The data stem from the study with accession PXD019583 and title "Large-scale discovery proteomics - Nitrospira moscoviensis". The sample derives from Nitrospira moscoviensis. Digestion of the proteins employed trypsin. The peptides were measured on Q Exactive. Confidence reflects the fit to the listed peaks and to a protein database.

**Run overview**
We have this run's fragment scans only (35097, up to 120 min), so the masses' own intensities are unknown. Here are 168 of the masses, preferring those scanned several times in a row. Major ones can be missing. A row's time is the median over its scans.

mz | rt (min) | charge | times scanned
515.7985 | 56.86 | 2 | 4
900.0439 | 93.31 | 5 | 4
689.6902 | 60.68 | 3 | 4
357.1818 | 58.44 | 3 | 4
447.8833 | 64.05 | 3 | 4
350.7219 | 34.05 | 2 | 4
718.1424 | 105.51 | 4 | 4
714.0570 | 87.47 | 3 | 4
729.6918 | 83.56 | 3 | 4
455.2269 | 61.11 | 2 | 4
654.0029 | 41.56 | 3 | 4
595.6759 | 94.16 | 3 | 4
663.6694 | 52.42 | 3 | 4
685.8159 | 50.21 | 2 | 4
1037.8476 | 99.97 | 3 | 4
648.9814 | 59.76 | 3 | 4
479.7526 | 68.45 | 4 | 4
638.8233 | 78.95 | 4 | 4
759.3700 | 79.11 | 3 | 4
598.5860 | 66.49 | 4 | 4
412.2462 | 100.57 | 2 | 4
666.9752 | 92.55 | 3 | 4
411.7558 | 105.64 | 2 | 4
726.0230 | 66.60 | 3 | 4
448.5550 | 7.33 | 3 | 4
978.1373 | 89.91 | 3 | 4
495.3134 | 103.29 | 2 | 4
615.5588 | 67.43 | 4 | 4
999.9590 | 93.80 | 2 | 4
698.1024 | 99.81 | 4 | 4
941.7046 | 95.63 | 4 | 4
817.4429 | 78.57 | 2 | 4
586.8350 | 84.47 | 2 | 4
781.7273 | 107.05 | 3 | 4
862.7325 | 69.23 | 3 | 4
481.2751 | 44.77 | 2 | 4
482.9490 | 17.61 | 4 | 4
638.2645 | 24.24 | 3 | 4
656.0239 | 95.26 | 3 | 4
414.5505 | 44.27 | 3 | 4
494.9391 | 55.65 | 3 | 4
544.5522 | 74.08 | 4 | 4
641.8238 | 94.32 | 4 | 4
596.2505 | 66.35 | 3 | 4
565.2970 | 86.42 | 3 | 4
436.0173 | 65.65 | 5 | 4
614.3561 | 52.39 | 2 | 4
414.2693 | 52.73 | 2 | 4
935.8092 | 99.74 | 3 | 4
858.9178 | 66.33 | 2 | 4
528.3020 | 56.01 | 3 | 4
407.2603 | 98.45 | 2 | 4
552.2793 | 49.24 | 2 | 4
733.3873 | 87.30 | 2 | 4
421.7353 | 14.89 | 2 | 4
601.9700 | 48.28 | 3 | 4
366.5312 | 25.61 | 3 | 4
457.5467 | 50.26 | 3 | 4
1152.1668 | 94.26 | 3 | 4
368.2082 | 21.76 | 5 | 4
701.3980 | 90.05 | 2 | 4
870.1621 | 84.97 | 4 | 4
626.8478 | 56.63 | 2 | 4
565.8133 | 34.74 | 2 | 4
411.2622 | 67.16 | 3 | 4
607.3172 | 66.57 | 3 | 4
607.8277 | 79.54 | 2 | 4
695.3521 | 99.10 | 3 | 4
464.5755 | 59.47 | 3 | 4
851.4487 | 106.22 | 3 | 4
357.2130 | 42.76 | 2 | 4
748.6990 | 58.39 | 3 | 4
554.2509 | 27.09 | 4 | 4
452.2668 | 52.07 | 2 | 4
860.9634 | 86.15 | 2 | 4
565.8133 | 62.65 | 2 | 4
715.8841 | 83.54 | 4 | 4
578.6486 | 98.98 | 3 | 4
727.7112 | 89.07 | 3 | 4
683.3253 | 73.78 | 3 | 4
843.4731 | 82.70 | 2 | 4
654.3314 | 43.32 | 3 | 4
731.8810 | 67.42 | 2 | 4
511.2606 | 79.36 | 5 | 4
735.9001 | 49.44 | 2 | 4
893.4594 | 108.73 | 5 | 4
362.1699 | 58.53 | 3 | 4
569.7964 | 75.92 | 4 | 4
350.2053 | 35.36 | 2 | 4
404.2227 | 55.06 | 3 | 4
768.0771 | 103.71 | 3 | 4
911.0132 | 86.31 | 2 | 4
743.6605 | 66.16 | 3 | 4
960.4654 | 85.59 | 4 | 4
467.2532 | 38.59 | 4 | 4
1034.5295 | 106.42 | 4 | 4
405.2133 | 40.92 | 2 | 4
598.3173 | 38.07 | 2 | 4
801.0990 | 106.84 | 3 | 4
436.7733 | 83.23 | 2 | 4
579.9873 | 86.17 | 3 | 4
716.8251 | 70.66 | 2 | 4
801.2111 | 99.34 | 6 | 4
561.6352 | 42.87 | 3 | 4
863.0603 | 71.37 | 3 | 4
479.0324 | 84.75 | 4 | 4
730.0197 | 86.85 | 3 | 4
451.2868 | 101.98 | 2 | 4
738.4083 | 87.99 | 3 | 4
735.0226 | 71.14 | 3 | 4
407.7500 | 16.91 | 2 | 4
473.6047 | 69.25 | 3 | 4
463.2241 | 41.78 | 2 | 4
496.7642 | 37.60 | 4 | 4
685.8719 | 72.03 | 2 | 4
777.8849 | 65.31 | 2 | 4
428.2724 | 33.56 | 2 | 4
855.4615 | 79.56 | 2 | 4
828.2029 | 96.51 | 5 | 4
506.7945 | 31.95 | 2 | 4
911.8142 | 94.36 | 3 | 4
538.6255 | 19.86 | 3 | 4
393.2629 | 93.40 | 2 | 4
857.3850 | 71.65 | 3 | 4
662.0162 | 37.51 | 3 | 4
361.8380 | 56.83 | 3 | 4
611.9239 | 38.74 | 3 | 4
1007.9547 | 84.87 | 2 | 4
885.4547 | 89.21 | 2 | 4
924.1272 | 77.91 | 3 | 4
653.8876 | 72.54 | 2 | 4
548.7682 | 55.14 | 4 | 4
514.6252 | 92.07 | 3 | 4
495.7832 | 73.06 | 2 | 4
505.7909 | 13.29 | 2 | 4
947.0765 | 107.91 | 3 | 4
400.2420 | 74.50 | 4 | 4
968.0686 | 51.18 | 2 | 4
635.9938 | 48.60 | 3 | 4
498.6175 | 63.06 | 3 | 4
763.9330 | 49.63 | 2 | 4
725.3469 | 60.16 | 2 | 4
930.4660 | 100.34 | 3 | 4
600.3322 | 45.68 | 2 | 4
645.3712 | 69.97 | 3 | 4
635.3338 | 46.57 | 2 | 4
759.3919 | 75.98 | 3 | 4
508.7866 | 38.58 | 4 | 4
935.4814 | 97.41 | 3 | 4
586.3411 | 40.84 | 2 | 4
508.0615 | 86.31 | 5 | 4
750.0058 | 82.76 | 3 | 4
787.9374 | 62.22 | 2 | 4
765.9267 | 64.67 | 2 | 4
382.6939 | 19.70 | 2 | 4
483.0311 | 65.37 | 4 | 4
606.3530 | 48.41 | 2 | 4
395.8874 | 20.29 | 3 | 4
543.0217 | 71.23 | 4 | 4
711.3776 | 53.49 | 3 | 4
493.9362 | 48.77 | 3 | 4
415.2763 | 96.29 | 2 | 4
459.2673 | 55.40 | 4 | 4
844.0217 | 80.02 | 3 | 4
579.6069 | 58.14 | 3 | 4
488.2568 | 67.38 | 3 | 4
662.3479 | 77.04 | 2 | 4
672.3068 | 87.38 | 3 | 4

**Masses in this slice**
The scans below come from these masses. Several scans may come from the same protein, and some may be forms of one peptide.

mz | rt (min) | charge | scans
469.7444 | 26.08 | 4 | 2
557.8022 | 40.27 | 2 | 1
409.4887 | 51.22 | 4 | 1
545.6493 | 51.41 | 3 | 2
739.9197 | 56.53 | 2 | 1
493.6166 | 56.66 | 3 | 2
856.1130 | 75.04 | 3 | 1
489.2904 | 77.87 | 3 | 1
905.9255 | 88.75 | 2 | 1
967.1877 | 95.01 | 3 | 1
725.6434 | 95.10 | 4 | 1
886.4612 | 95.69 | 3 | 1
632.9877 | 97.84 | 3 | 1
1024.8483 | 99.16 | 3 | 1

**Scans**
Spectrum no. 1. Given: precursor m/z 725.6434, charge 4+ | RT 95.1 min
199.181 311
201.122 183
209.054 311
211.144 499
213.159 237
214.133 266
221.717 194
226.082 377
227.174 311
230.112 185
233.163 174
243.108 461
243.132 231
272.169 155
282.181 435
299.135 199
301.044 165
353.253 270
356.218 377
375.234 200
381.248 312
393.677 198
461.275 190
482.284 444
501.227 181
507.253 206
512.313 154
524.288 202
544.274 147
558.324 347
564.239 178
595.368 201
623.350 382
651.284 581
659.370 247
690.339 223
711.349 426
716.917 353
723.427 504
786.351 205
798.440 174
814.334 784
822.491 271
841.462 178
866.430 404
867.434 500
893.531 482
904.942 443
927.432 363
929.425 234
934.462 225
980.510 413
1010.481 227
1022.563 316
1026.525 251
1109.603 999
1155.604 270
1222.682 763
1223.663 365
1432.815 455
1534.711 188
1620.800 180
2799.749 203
Marked peaks:
  226.082 b2-NH3
  243.108 b2
  282.181 internal PAL
  381.248 internal PALV
  482.284 y4
  507.253 b5-NH3
  524.288 b5
  595.368 y5
  623.350 b6
  716.917 y13^2+
  723.427 y6
  822.491 y7
  893.531 y8
  1022.563 y9
  1109.603 y10
  1222.682 y11
  1432.815 y13
Assignment: NQPALVLTQSTADQPLLSEAVQLGHLR
Match probability: 0.90
Alternative assignments: none found
From: Putative transmembrane signal transduction receptor and sigma-54 dependent response regulator (NITMOv2_0792, A0A0K2G9E2)

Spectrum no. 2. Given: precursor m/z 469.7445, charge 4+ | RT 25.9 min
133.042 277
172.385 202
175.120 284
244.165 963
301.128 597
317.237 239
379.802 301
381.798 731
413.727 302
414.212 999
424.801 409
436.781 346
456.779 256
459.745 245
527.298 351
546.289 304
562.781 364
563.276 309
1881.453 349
Marked peaks: none
Assignment: not identified

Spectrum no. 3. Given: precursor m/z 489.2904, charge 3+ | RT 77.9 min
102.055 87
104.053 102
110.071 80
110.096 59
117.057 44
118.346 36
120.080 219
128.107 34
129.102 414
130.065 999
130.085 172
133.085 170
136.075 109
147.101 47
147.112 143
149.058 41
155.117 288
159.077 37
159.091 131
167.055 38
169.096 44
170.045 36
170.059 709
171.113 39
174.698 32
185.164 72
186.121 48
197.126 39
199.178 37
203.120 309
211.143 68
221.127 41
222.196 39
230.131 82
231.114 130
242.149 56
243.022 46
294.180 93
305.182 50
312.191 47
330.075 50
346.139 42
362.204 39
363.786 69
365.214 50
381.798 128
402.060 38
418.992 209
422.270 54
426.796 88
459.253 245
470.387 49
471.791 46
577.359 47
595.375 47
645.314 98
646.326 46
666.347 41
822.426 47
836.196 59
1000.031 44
Marked peaks:
  102.055 E immonium
  129.102 y1-H2O
  130.085 y1-NH3
  147.112 y1
  169.096 b2
  186.121 y2-H2O
  221.127 y5-H2O^2+
  230.131 y5^2+
  305.182 y3
  362.204 y4
  365.214 b4-H2O
  459.253 y5
  595.375 b6
  645.314 y7
Assignment: APLTVLLLGEPGTGK
Match probability: 0.90
Alternative assignments: none found
From: Putative transmembrane signal transduction receptor and sigma-54 dependent response regulator (NITMOv2_0792, A0A0K2G9E2)

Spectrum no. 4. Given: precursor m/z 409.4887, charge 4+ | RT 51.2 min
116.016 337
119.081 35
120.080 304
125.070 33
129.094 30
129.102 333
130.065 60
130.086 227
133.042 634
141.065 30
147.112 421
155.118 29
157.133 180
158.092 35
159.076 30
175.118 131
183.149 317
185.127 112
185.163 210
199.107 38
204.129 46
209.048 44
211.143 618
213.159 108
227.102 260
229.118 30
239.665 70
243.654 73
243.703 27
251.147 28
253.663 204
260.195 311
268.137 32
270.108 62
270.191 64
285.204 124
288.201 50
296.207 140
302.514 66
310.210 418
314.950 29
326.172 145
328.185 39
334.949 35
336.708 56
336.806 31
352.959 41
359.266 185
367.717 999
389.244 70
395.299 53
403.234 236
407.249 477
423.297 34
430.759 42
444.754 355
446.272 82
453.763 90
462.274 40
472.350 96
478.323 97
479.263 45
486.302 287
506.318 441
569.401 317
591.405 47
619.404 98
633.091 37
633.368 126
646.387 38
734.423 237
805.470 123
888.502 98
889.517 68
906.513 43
Marked peaks:
  129.102 y1-H2O
  130.086 y1-NH3
  133.042 C(cam) immonium
  147.112 y1
  183.149 internal PL-CO
  185.163 internal VI-CO
  204.129 b3^2+
  211.143 internal PL
  213.159 internal VI
  229.118 internal ID
  251.147 internal LH
  253.663 b4^2+
  260.195 y2
  270.191 b2
  285.204 y5^2+
  310.210 b5^2+
  328.185 internal VID
  359.266 y3
  367.717 b6^2+
  389.244 b3-H2O
  403.234 b7^2+
  407.249 b3
  423.297 internal PLVI
  444.754 b8-H2O^2+
  453.763 b8^2+
  472.350 y4
  478.323 a4
  506.318 b4
  569.401 y5
  591.405 a5
  619.404 b5
  734.423 b6
  805.470 b7
  888.502 b8-H2O
  906.513 b8
Assignment: RLHVIDATC(cam)PLVIK
Match probability: 0.99
Alternative assignments: none found
From: 4-hydroxy-3-methylbut-2-enyl diphosphate reductase (ispH, A0A0K2G964)

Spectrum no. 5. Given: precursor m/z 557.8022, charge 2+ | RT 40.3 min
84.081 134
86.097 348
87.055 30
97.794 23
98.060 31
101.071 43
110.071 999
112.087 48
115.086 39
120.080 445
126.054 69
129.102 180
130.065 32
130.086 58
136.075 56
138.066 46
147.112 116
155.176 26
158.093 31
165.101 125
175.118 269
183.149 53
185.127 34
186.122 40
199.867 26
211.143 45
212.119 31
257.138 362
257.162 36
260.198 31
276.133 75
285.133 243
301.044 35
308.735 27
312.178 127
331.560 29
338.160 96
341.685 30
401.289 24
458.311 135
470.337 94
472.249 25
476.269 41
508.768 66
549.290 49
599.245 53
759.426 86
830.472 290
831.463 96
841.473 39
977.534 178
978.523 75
Marked peaks:
  86.097 L/I immonium
  110.071 H immonium
  112.087 R-NH3 immonium
  120.080 F immonium
  158.093 y1-NH3
  175.118 y1
  185.127 internal AL
  257.138 a2
  257.162 y2-NH3
  285.133 b2
  338.160 b3-H2O
  458.311 y4
  549.290 precursor-NH3^2+
  759.426 y7
  830.472 y8
  977.534 y9
Assignment: HFASVDALVR
Match probability: 0.99
Alternative assignments: none found
From: Putative transmembrane signal transduction receptor and sigma-54 dependent response regulator (NITMOv2_0792, A0A0K2G9E2)

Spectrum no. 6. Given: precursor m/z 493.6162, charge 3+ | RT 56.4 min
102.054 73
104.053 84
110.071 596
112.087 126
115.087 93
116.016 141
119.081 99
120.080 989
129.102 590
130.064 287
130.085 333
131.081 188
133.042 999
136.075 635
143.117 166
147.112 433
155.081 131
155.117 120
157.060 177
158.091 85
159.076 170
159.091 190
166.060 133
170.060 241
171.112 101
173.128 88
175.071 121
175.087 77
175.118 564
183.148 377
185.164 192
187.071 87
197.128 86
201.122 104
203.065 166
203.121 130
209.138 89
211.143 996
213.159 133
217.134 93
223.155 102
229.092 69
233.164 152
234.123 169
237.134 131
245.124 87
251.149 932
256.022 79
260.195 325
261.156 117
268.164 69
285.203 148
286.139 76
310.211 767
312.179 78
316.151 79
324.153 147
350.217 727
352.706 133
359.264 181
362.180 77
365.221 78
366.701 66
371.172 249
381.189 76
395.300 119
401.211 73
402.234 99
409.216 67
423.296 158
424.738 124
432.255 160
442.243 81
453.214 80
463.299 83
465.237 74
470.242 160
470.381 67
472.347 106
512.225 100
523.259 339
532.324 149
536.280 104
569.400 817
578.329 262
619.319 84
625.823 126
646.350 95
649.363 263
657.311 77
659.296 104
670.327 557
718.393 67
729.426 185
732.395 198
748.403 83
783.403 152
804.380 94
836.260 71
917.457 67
Relative to scan 4, the neutral mass is about 156.10 Da lighter. Shared peaks include scan 4's y1, y2, y3, y4, y5 and y5^2+. Moved by the same mass: scan 4's b3 to 251.149 (b2 here), b4 to 350.217 (b3 here), b5 to 463.299 (b4 here), b6 to 578.329 (b5 here), b7 to 649.363 (b6 here).
Marked peaks:
  110.071 H immonium
  129.102 y1-H2O
  130.085 y1-NH3
  133.042 C(cam) immonium
  147.112 y1
  223.155 a2
  251.149 b2
  260.195 y2
  285.203 y5^2+
  310.211 internal PLV
  350.217 b3
  359.264 y3
  365.221 y6^2+
  366.701 b7-H2O^2+
  371.172 internal C(cam)PL
  423.296 internal PLVI
  463.299 b4
  470.242 internal C(cam)PLV
  472.347 y4
  569.400 y5
  578.329 b5
  649.363 b6
  729.426 y6
  732.395 b7-H2O
Assignment: LHVIDATC(cam)PLVIK
Match probability: 0.99
Alternative assignments: none found
From: 4-hydroxy-3-methylbut-2-enyl diphosphate reductase (ispH, A0A0K2G964)
Likely interfering peptide: HSGVMFVADVAVSR, 3+, precursor 492.25. Ions: y1 175.118, y4 432.255, b5 512.225, y6 646.350, b6 659.296

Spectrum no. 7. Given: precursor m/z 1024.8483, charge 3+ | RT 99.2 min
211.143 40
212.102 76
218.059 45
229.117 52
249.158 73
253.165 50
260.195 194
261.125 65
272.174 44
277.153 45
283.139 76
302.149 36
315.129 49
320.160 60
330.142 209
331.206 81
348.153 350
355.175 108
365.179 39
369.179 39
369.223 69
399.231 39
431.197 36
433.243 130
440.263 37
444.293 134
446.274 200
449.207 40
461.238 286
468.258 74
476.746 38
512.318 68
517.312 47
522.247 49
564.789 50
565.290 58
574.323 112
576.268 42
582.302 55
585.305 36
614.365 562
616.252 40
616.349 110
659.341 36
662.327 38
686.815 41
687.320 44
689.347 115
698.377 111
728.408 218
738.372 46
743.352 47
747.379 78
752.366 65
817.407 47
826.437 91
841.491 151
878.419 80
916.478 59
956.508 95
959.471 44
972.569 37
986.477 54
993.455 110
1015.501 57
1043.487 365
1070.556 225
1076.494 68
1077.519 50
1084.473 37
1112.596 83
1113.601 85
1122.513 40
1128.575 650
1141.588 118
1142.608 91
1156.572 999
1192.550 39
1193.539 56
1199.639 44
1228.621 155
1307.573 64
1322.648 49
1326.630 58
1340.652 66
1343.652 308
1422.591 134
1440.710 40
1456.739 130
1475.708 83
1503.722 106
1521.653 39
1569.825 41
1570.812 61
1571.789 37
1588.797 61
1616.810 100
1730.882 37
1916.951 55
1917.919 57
Marked peaks:
  211.143 internal IP
  212.102 internal NP
  218.059 internal C(cam)G
  229.117 internal ID
  249.158 internal YL-CO
  253.165 b2-NH3
  260.195 y2
  277.153 internal YL
  283.139 internal NPA
  315.129 internal GEQ
  330.142 internal PSY-H2O
  348.153 internal PSY
  355.175 internal PAW
  399.231 b3
  446.274 y3
  461.238 internal IPSY
  468.258 internal PAWL
  512.318 b4
  517.312 y4
  522.247 b9^2+
  574.323 internal PSYLI
  614.365 y5
  662.327 b12-NH3^2+
  689.347 internal PSYLID
  698.377 b6
  728.408 y6
  743.352 b13-H2O^2+
  752.366 b13^2+
  826.437 b7
  841.491 y7
  956.508 y8
  986.477 b8
  1043.487 b9
  1070.556 y9
  1128.575 a10
  1141.588 y10
  1156.572 b10
  1228.621 y11
  1322.648 b12-H2O
  1326.630 y12-NH3
  1340.652 b12
  1343.652 y12
  1456.739 y13
  1503.722 b13
  1569.825 y14
  1588.797 a14
  1616.810 b14
  1916.951 y17
Assignment: LRELGEQC(cam)GIPSYLIDSANDINPAWLK
Match probability: 0.99
Alternative assignments: none found
From: 4-hydroxy-3-methylbut-2-enyl diphosphate reductase (ispH, A0A0K2G964)

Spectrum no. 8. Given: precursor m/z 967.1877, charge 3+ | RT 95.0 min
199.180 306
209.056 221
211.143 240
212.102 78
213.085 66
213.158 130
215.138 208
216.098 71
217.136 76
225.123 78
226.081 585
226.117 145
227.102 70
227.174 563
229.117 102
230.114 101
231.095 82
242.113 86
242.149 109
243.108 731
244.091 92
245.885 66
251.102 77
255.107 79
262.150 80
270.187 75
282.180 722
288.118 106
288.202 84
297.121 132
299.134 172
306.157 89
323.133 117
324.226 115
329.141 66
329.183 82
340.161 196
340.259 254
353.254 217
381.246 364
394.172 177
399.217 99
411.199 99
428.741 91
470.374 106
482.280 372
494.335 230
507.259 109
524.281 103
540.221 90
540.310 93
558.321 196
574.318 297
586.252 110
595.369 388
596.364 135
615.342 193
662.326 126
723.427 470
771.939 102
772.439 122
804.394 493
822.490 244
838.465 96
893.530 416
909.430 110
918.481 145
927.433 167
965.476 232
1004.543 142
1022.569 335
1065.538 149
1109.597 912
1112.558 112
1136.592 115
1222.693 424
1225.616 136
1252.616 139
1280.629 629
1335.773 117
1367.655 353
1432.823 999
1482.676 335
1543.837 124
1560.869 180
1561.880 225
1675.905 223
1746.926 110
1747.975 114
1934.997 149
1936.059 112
The same neutral mass as scan 1, at another charge and at about the same time. The peaks in common include scan 1's y5, y6, y7, y8, y9, y10, y11 and y13.
Marked peaks:
  199.180 internal LL-CO
  211.143 internal PL
  212.102 internal TQ-H2O
  213.158 internal LV
  215.138 internal LT
  216.098 internal QS
  226.081 b2-NH3
  226.117 internal QP
  227.174 internal LL
  230.114 internal TQ
  242.149 internal QL
  243.108 b2
  244.091 internal DQ
  282.180 internal PAL
  288.118 internal TAD
  288.202 y2
  323.133 b3-NH3
  324.226 internal PLL
  340.161 b3
  381.246 internal PALV
  394.172 b4-NH3
  411.199 b4
  482.280 y4
  494.335 internal PALVL
  507.259 b5-NH3
  524.281 b5
  595.369 y5
  723.427 y6
  771.939 y14-H2O^2+
  772.439 y14-NH3^2+
  822.490 y7
  838.465 y15^2+
  893.530 y8
  1022.569 y9
  1109.597 y10
  1136.592 b11-NH3
  1222.693 y11
  1335.773 y12
  1432.823 y13
  1543.837 y14-NH3
  1560.869 y14
  1561.880 y14 M+1
  1675.905 y15
  1746.926 y16
  1934.997 y18
Assignment: NQPALVLTQSTADQPLLSEAVQLGHLR
Match probability: 0.99
Alternative assignments: none found
From: Putative transmembrane signal transduction receptor and sigma-54 dependent response regulator (NITMOv2_0792, A0A0K2G9E2)

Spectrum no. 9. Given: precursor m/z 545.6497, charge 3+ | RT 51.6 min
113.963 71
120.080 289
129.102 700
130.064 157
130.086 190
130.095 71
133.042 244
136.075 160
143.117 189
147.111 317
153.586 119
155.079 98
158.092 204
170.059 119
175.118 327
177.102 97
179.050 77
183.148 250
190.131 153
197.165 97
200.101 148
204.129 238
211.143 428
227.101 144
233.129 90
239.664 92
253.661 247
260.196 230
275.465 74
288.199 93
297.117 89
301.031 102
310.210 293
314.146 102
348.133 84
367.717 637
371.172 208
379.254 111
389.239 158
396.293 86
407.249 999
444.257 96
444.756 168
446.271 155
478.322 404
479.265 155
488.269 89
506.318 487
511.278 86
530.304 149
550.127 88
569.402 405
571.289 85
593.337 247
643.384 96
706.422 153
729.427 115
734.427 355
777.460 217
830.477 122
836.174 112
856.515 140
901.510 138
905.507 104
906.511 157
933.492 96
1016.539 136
Same neutral mass as scan 4, at another charge and at about the same time. Shared peaks include that scan's b4, b4^2+, b6, b6^2+, b8, y1, y2 and y5.
Marked peaks:
  129.102 y1-H2O
  130.086 y1-NH3
  133.042 C(cam) immonium
  147.111 y1
  183.148 internal PL-CO
  204.129 b3^2+
  211.143 internal PL
  253.661 b4^2+
  260.196 y2
  310.210 internal PLV
  367.717 b6^2+
  371.172 internal C(cam)PL
  379.254 a3
  389.239 b3-H2O
  407.249 b3
  444.756 b8-H2O^2+
  478.322 a4
  506.318 b4
  569.402 y5
  729.427 y6
  734.427 b6
  830.477 y7
  901.510 y8
  906.511 b8
  1016.539 y9
Assignment: RLHVIDATC(cam)PLVIK
Match probability: 0.99
Alternative assignments: none found
From: 4-hydroxy-3-methylbut-2-enyl diphosphate reductase (ispH, A0A0K2G964)

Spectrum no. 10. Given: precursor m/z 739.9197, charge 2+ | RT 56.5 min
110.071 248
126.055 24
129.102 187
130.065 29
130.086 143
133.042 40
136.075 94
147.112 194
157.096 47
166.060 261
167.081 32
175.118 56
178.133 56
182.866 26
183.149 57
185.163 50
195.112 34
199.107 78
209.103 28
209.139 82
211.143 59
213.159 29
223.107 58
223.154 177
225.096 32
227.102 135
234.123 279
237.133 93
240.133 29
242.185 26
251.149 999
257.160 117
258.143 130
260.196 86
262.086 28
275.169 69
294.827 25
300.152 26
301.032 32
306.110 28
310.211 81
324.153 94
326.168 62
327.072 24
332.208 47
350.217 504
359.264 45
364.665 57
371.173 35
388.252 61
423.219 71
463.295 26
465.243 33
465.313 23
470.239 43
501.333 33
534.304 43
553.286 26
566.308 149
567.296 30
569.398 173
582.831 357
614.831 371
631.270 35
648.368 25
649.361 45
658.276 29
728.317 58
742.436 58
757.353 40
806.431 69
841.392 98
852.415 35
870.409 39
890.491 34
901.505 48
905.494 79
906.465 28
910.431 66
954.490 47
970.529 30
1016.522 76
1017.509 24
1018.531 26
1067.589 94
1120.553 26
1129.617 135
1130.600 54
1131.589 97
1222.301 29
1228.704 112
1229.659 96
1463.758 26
The same neutral mass as scan 6, in a different charge state and at about the same time. Shared peaks include scan 6's b2, b3, b4, b6, y1, y2, y3 and y5.
Marked peaks:
  110.071 H immonium
  129.102 y1-H2O
  130.086 y1-NH3
  133.042 C(cam) immonium
  147.112 y1
  223.154 a2
  242.185 y2-H2O
  251.149 b2
  260.196 y2
  300.152 internal IDA
  310.211 internal PLV
  332.208 b3-H2O
  350.217 b3
  359.264 y3
  371.173 internal C(cam)PL
  463.295 b4
  465.243 internal HVID
  470.239 internal C(cam)PLV
  569.398 y5
  649.361 b6
  901.505 y8
  910.431 b8
  1016.522 y9
  1120.553 b10
  1129.617 y10
  1228.704 y11
Assignment: LHVIDATC(cam)PLVIK
Match probability: 0.99
Alternative assignments: none found
From: 4-hydroxy-3-methylbut-2-enyl diphosphate reductase (ispH, A0A0K2G964)

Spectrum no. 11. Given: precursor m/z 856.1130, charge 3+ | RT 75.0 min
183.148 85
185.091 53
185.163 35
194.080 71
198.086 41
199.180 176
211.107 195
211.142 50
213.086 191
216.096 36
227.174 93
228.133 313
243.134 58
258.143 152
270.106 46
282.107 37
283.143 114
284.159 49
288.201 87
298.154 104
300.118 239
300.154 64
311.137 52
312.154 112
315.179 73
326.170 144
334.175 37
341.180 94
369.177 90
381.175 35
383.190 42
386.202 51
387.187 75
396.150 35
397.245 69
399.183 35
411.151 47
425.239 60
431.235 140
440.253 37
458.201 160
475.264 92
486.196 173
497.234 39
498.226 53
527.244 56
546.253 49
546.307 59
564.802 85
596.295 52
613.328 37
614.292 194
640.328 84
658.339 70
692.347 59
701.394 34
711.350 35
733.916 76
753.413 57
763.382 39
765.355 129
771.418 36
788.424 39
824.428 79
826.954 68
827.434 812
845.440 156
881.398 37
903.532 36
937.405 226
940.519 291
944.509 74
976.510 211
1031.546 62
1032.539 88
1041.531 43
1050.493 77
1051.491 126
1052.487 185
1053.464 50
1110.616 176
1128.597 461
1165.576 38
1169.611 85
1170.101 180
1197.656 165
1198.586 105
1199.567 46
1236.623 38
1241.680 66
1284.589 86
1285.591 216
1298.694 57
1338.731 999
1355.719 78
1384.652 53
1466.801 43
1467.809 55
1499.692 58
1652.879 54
Marked peaks:
  211.107 b2-NH3
  228.133 b2
  258.143 internal SGL
  282.107 internal PSD-H2O
  284.159 internal PSV
  288.201 y2
  300.118 internal PSD
  300.154 internal GLE
  341.180 internal PSVG
  386.202 y7-NH3^2+
  387.187 internal SGLE
  397.245 internal LPSV
  486.196 internal PSDW
  564.802 y11^2+
  596.295 b6-H2O
  614.292 internal PSDWK
  701.394 y6
  733.916 y14^2+
  788.424 y7
  826.954 y15^2+
  827.434 y8-H2O
  845.440 y8
  944.509 y9
  976.510 y18^2+
  1031.546 y10
  1128.597 y11
  1169.611 y22^2+
  1241.680 y12
  1338.731 y13
Assignment: VQSGLEPSDWKPLPSVGSGVQELR picked at isotope +1
Match probability: 0.99
Alternative assignments: none found
From: Phage-related protein (NITMOv2_2030, A0A0K2GCY5)

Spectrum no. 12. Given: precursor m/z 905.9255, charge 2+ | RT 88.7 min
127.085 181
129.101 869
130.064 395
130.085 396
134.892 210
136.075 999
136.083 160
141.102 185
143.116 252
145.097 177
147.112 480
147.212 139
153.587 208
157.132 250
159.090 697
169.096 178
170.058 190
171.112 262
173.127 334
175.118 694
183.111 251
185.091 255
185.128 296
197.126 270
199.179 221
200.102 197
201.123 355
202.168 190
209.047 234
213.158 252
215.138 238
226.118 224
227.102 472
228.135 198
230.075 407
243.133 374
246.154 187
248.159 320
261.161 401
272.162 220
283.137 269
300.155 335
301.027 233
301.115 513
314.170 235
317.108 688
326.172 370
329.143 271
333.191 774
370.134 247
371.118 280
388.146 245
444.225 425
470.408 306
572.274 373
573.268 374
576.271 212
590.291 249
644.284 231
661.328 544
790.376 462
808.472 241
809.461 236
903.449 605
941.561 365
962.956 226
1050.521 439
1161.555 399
Marked peaks:
  129.101 y1-H2O
  130.085 y1-NH3
  147.112 y1
  159.090 W immonium
  173.127 a2
  183.111 b2-H2O
  201.123 b2
  301.115 internal NDA
  314.170 internal LEA
  317.108 internal SND
  329.143 internal EAQ
  333.191 y2
  388.146 internal SNDA
  444.225 y3-H2O
  572.274 y4-H2O
  573.268 y4-NH3
  590.291 y4
  661.328 y5
  790.376 y6
  903.449 y7
  1050.521 y8
  1161.555 y9-NH3
Assignment: LSNDAMQFLEAQEWK picked at isotope +1
Match probability: 0.98
Alternative assignments: none found
From: Putative transmembrane signal transduction receptor and sigma-54 dependent response regulator (NITMOv2_0792, A0A0K2G9E2)

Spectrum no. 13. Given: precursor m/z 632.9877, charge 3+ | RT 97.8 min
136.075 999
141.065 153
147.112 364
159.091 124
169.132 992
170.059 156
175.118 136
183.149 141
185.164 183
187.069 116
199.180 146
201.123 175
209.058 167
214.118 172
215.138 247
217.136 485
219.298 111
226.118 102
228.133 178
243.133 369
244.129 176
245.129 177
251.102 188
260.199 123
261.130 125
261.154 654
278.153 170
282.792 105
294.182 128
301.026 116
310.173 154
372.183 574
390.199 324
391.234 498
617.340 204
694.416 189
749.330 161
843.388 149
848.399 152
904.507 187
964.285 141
Marked peaks:
  136.075 Y immonium
  147.112 y1
  217.136 a2
  245.129 b2
  294.182 y2
  310.173 y5^2+
  391.234 y3
  904.507 y8
Assignment: LMDYYGHLVSVIDPFK
Match probability: 0.90
Alternative assignments: none found
From: Putative transmembrane signal transduction receptor and sigma-54 dependent response regulator (NITMOv2_0792, A0A0K2G9E2)

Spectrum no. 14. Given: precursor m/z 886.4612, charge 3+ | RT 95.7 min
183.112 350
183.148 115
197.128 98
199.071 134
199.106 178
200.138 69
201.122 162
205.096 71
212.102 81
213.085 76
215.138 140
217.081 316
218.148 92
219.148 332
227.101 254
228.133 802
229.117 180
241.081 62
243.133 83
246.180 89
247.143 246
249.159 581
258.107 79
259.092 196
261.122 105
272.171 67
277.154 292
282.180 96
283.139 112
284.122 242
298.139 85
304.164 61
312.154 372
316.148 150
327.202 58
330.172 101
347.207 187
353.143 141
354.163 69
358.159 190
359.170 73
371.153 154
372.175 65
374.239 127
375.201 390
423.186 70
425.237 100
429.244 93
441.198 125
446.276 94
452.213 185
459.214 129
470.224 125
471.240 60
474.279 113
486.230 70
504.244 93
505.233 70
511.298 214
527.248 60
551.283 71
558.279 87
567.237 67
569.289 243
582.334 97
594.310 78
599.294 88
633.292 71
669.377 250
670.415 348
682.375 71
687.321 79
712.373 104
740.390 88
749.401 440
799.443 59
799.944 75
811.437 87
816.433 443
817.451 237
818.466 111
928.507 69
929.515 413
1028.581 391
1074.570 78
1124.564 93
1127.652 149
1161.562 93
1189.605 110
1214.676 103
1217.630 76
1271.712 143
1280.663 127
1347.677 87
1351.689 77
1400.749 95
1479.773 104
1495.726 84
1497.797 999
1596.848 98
Marked peaks:
  200.138 a3
  201.122 y2-NH3
  218.148 y2
  228.133 b3
  284.122 internal PEG
  298.139 internal SEV-H2O
  316.148 internal SEV
  347.207 a4
  354.163 internal EEL-H2O
  358.159 internal VEE
  371.153 internal PEGS
  372.175 internal EEL
  374.239 y4
  375.201 b4
  470.224 internal PEGSV
  471.240 internal VEEL
  511.298 y5
  569.289 internal PEGSVV
  582.334 y6
  740.390 y15-H2O^2+
  749.401 y15^2+
  816.433 y8
  929.515 y9
  1028.581 y10
  1127.652 y11
  1214.676 y12
  1271.712 y13
  1400.749 y14
  1479.773 y15-H2O
  1497.797 y15
  1596.848 y16
Assignment: GAVFVEELSEVPEGSVVIFSAHGVAK
Match probability: 0.99
Alternative assignments: none found
From: 4-hydroxy-3-methylbut-2-enyl diphosphate reductase (ispH, A0A0K2G964)

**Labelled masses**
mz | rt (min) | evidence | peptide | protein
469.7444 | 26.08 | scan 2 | not assigned | -
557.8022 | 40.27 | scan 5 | HFASVDALVR | Putative transmembrane signal transduction receptor and sigma-54 dependent response regulator (A0A0K2G9E2)
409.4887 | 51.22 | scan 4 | RLHVIDATC(cam)PLVIK | ispH
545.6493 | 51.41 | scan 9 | RLHVIDATC(cam)PLVIK | ispH
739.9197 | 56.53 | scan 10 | LHVIDATC(cam)PLVIK | ispH
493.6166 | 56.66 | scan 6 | LHVIDATC(cam)PLVIK | ispH
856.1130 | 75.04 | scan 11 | VQSGLEPSDWKPLPSVGSGVQELR picked at isotope +1 | Phage-related protein (A0A0K2GCY5)
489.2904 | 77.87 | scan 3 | APLTVLLLGEPGTGK | Putative transmembrane signal transduction receptor and sigma-54 dependent response regulator (A0A0K2G9E2)
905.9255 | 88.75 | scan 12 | LSNDAMQFLEAQEWK picked at isotope +1 | Putative transmembrane signal transduction receptor and sigma-54 dependent response regulator (A0A0K2G9E2)
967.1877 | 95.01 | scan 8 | NQPALVLTQSTADQPLLSEAVQLGHLR | Putative transmembrane signal transduction receptor and sigma-54 dependent response regulator (A0A0K2G9E2)
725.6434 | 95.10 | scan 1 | NQPALVLTQSTADQPLLSEAVQLGHLR | Putative transmembrane signal transduction receptor and sigma-54 dependent response regulator (A0A0K2G9E2)
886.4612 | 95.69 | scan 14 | GAVFVEELSEVPEGSVVIFSAHGVAK | ispH
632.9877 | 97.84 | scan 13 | LMDYYGHLVSVIDPFK | Putative transmembrane signal transduction receptor and sigma-54 dependent response regulator (A0A0K2G9E2)
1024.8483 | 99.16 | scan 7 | LRELGEQC(cam)GIPSYLIDSANDINPAWLK | ispH

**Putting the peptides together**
- Scans 1, 3, 5, 8, 12 and 13: 5 peptides of Putative transmembrane signal transduction receptor and sigma-54 dependent response regulator (NITMOv2_0792, A0A0K2G9E2). These scans cover residues 111-137, 483-497, 663-677, 797-812 and 832-841 of its 846 residues.
- Scans 4, 6, 7, 9, 10 and 14: 4 peptides of 4-hydroxy-3-methylbut-2-enyl diphosphate reductase (ispH, A0A0K2G964). These scans cover residues 53-78, 88-101 and 228-254 of its 313 residues.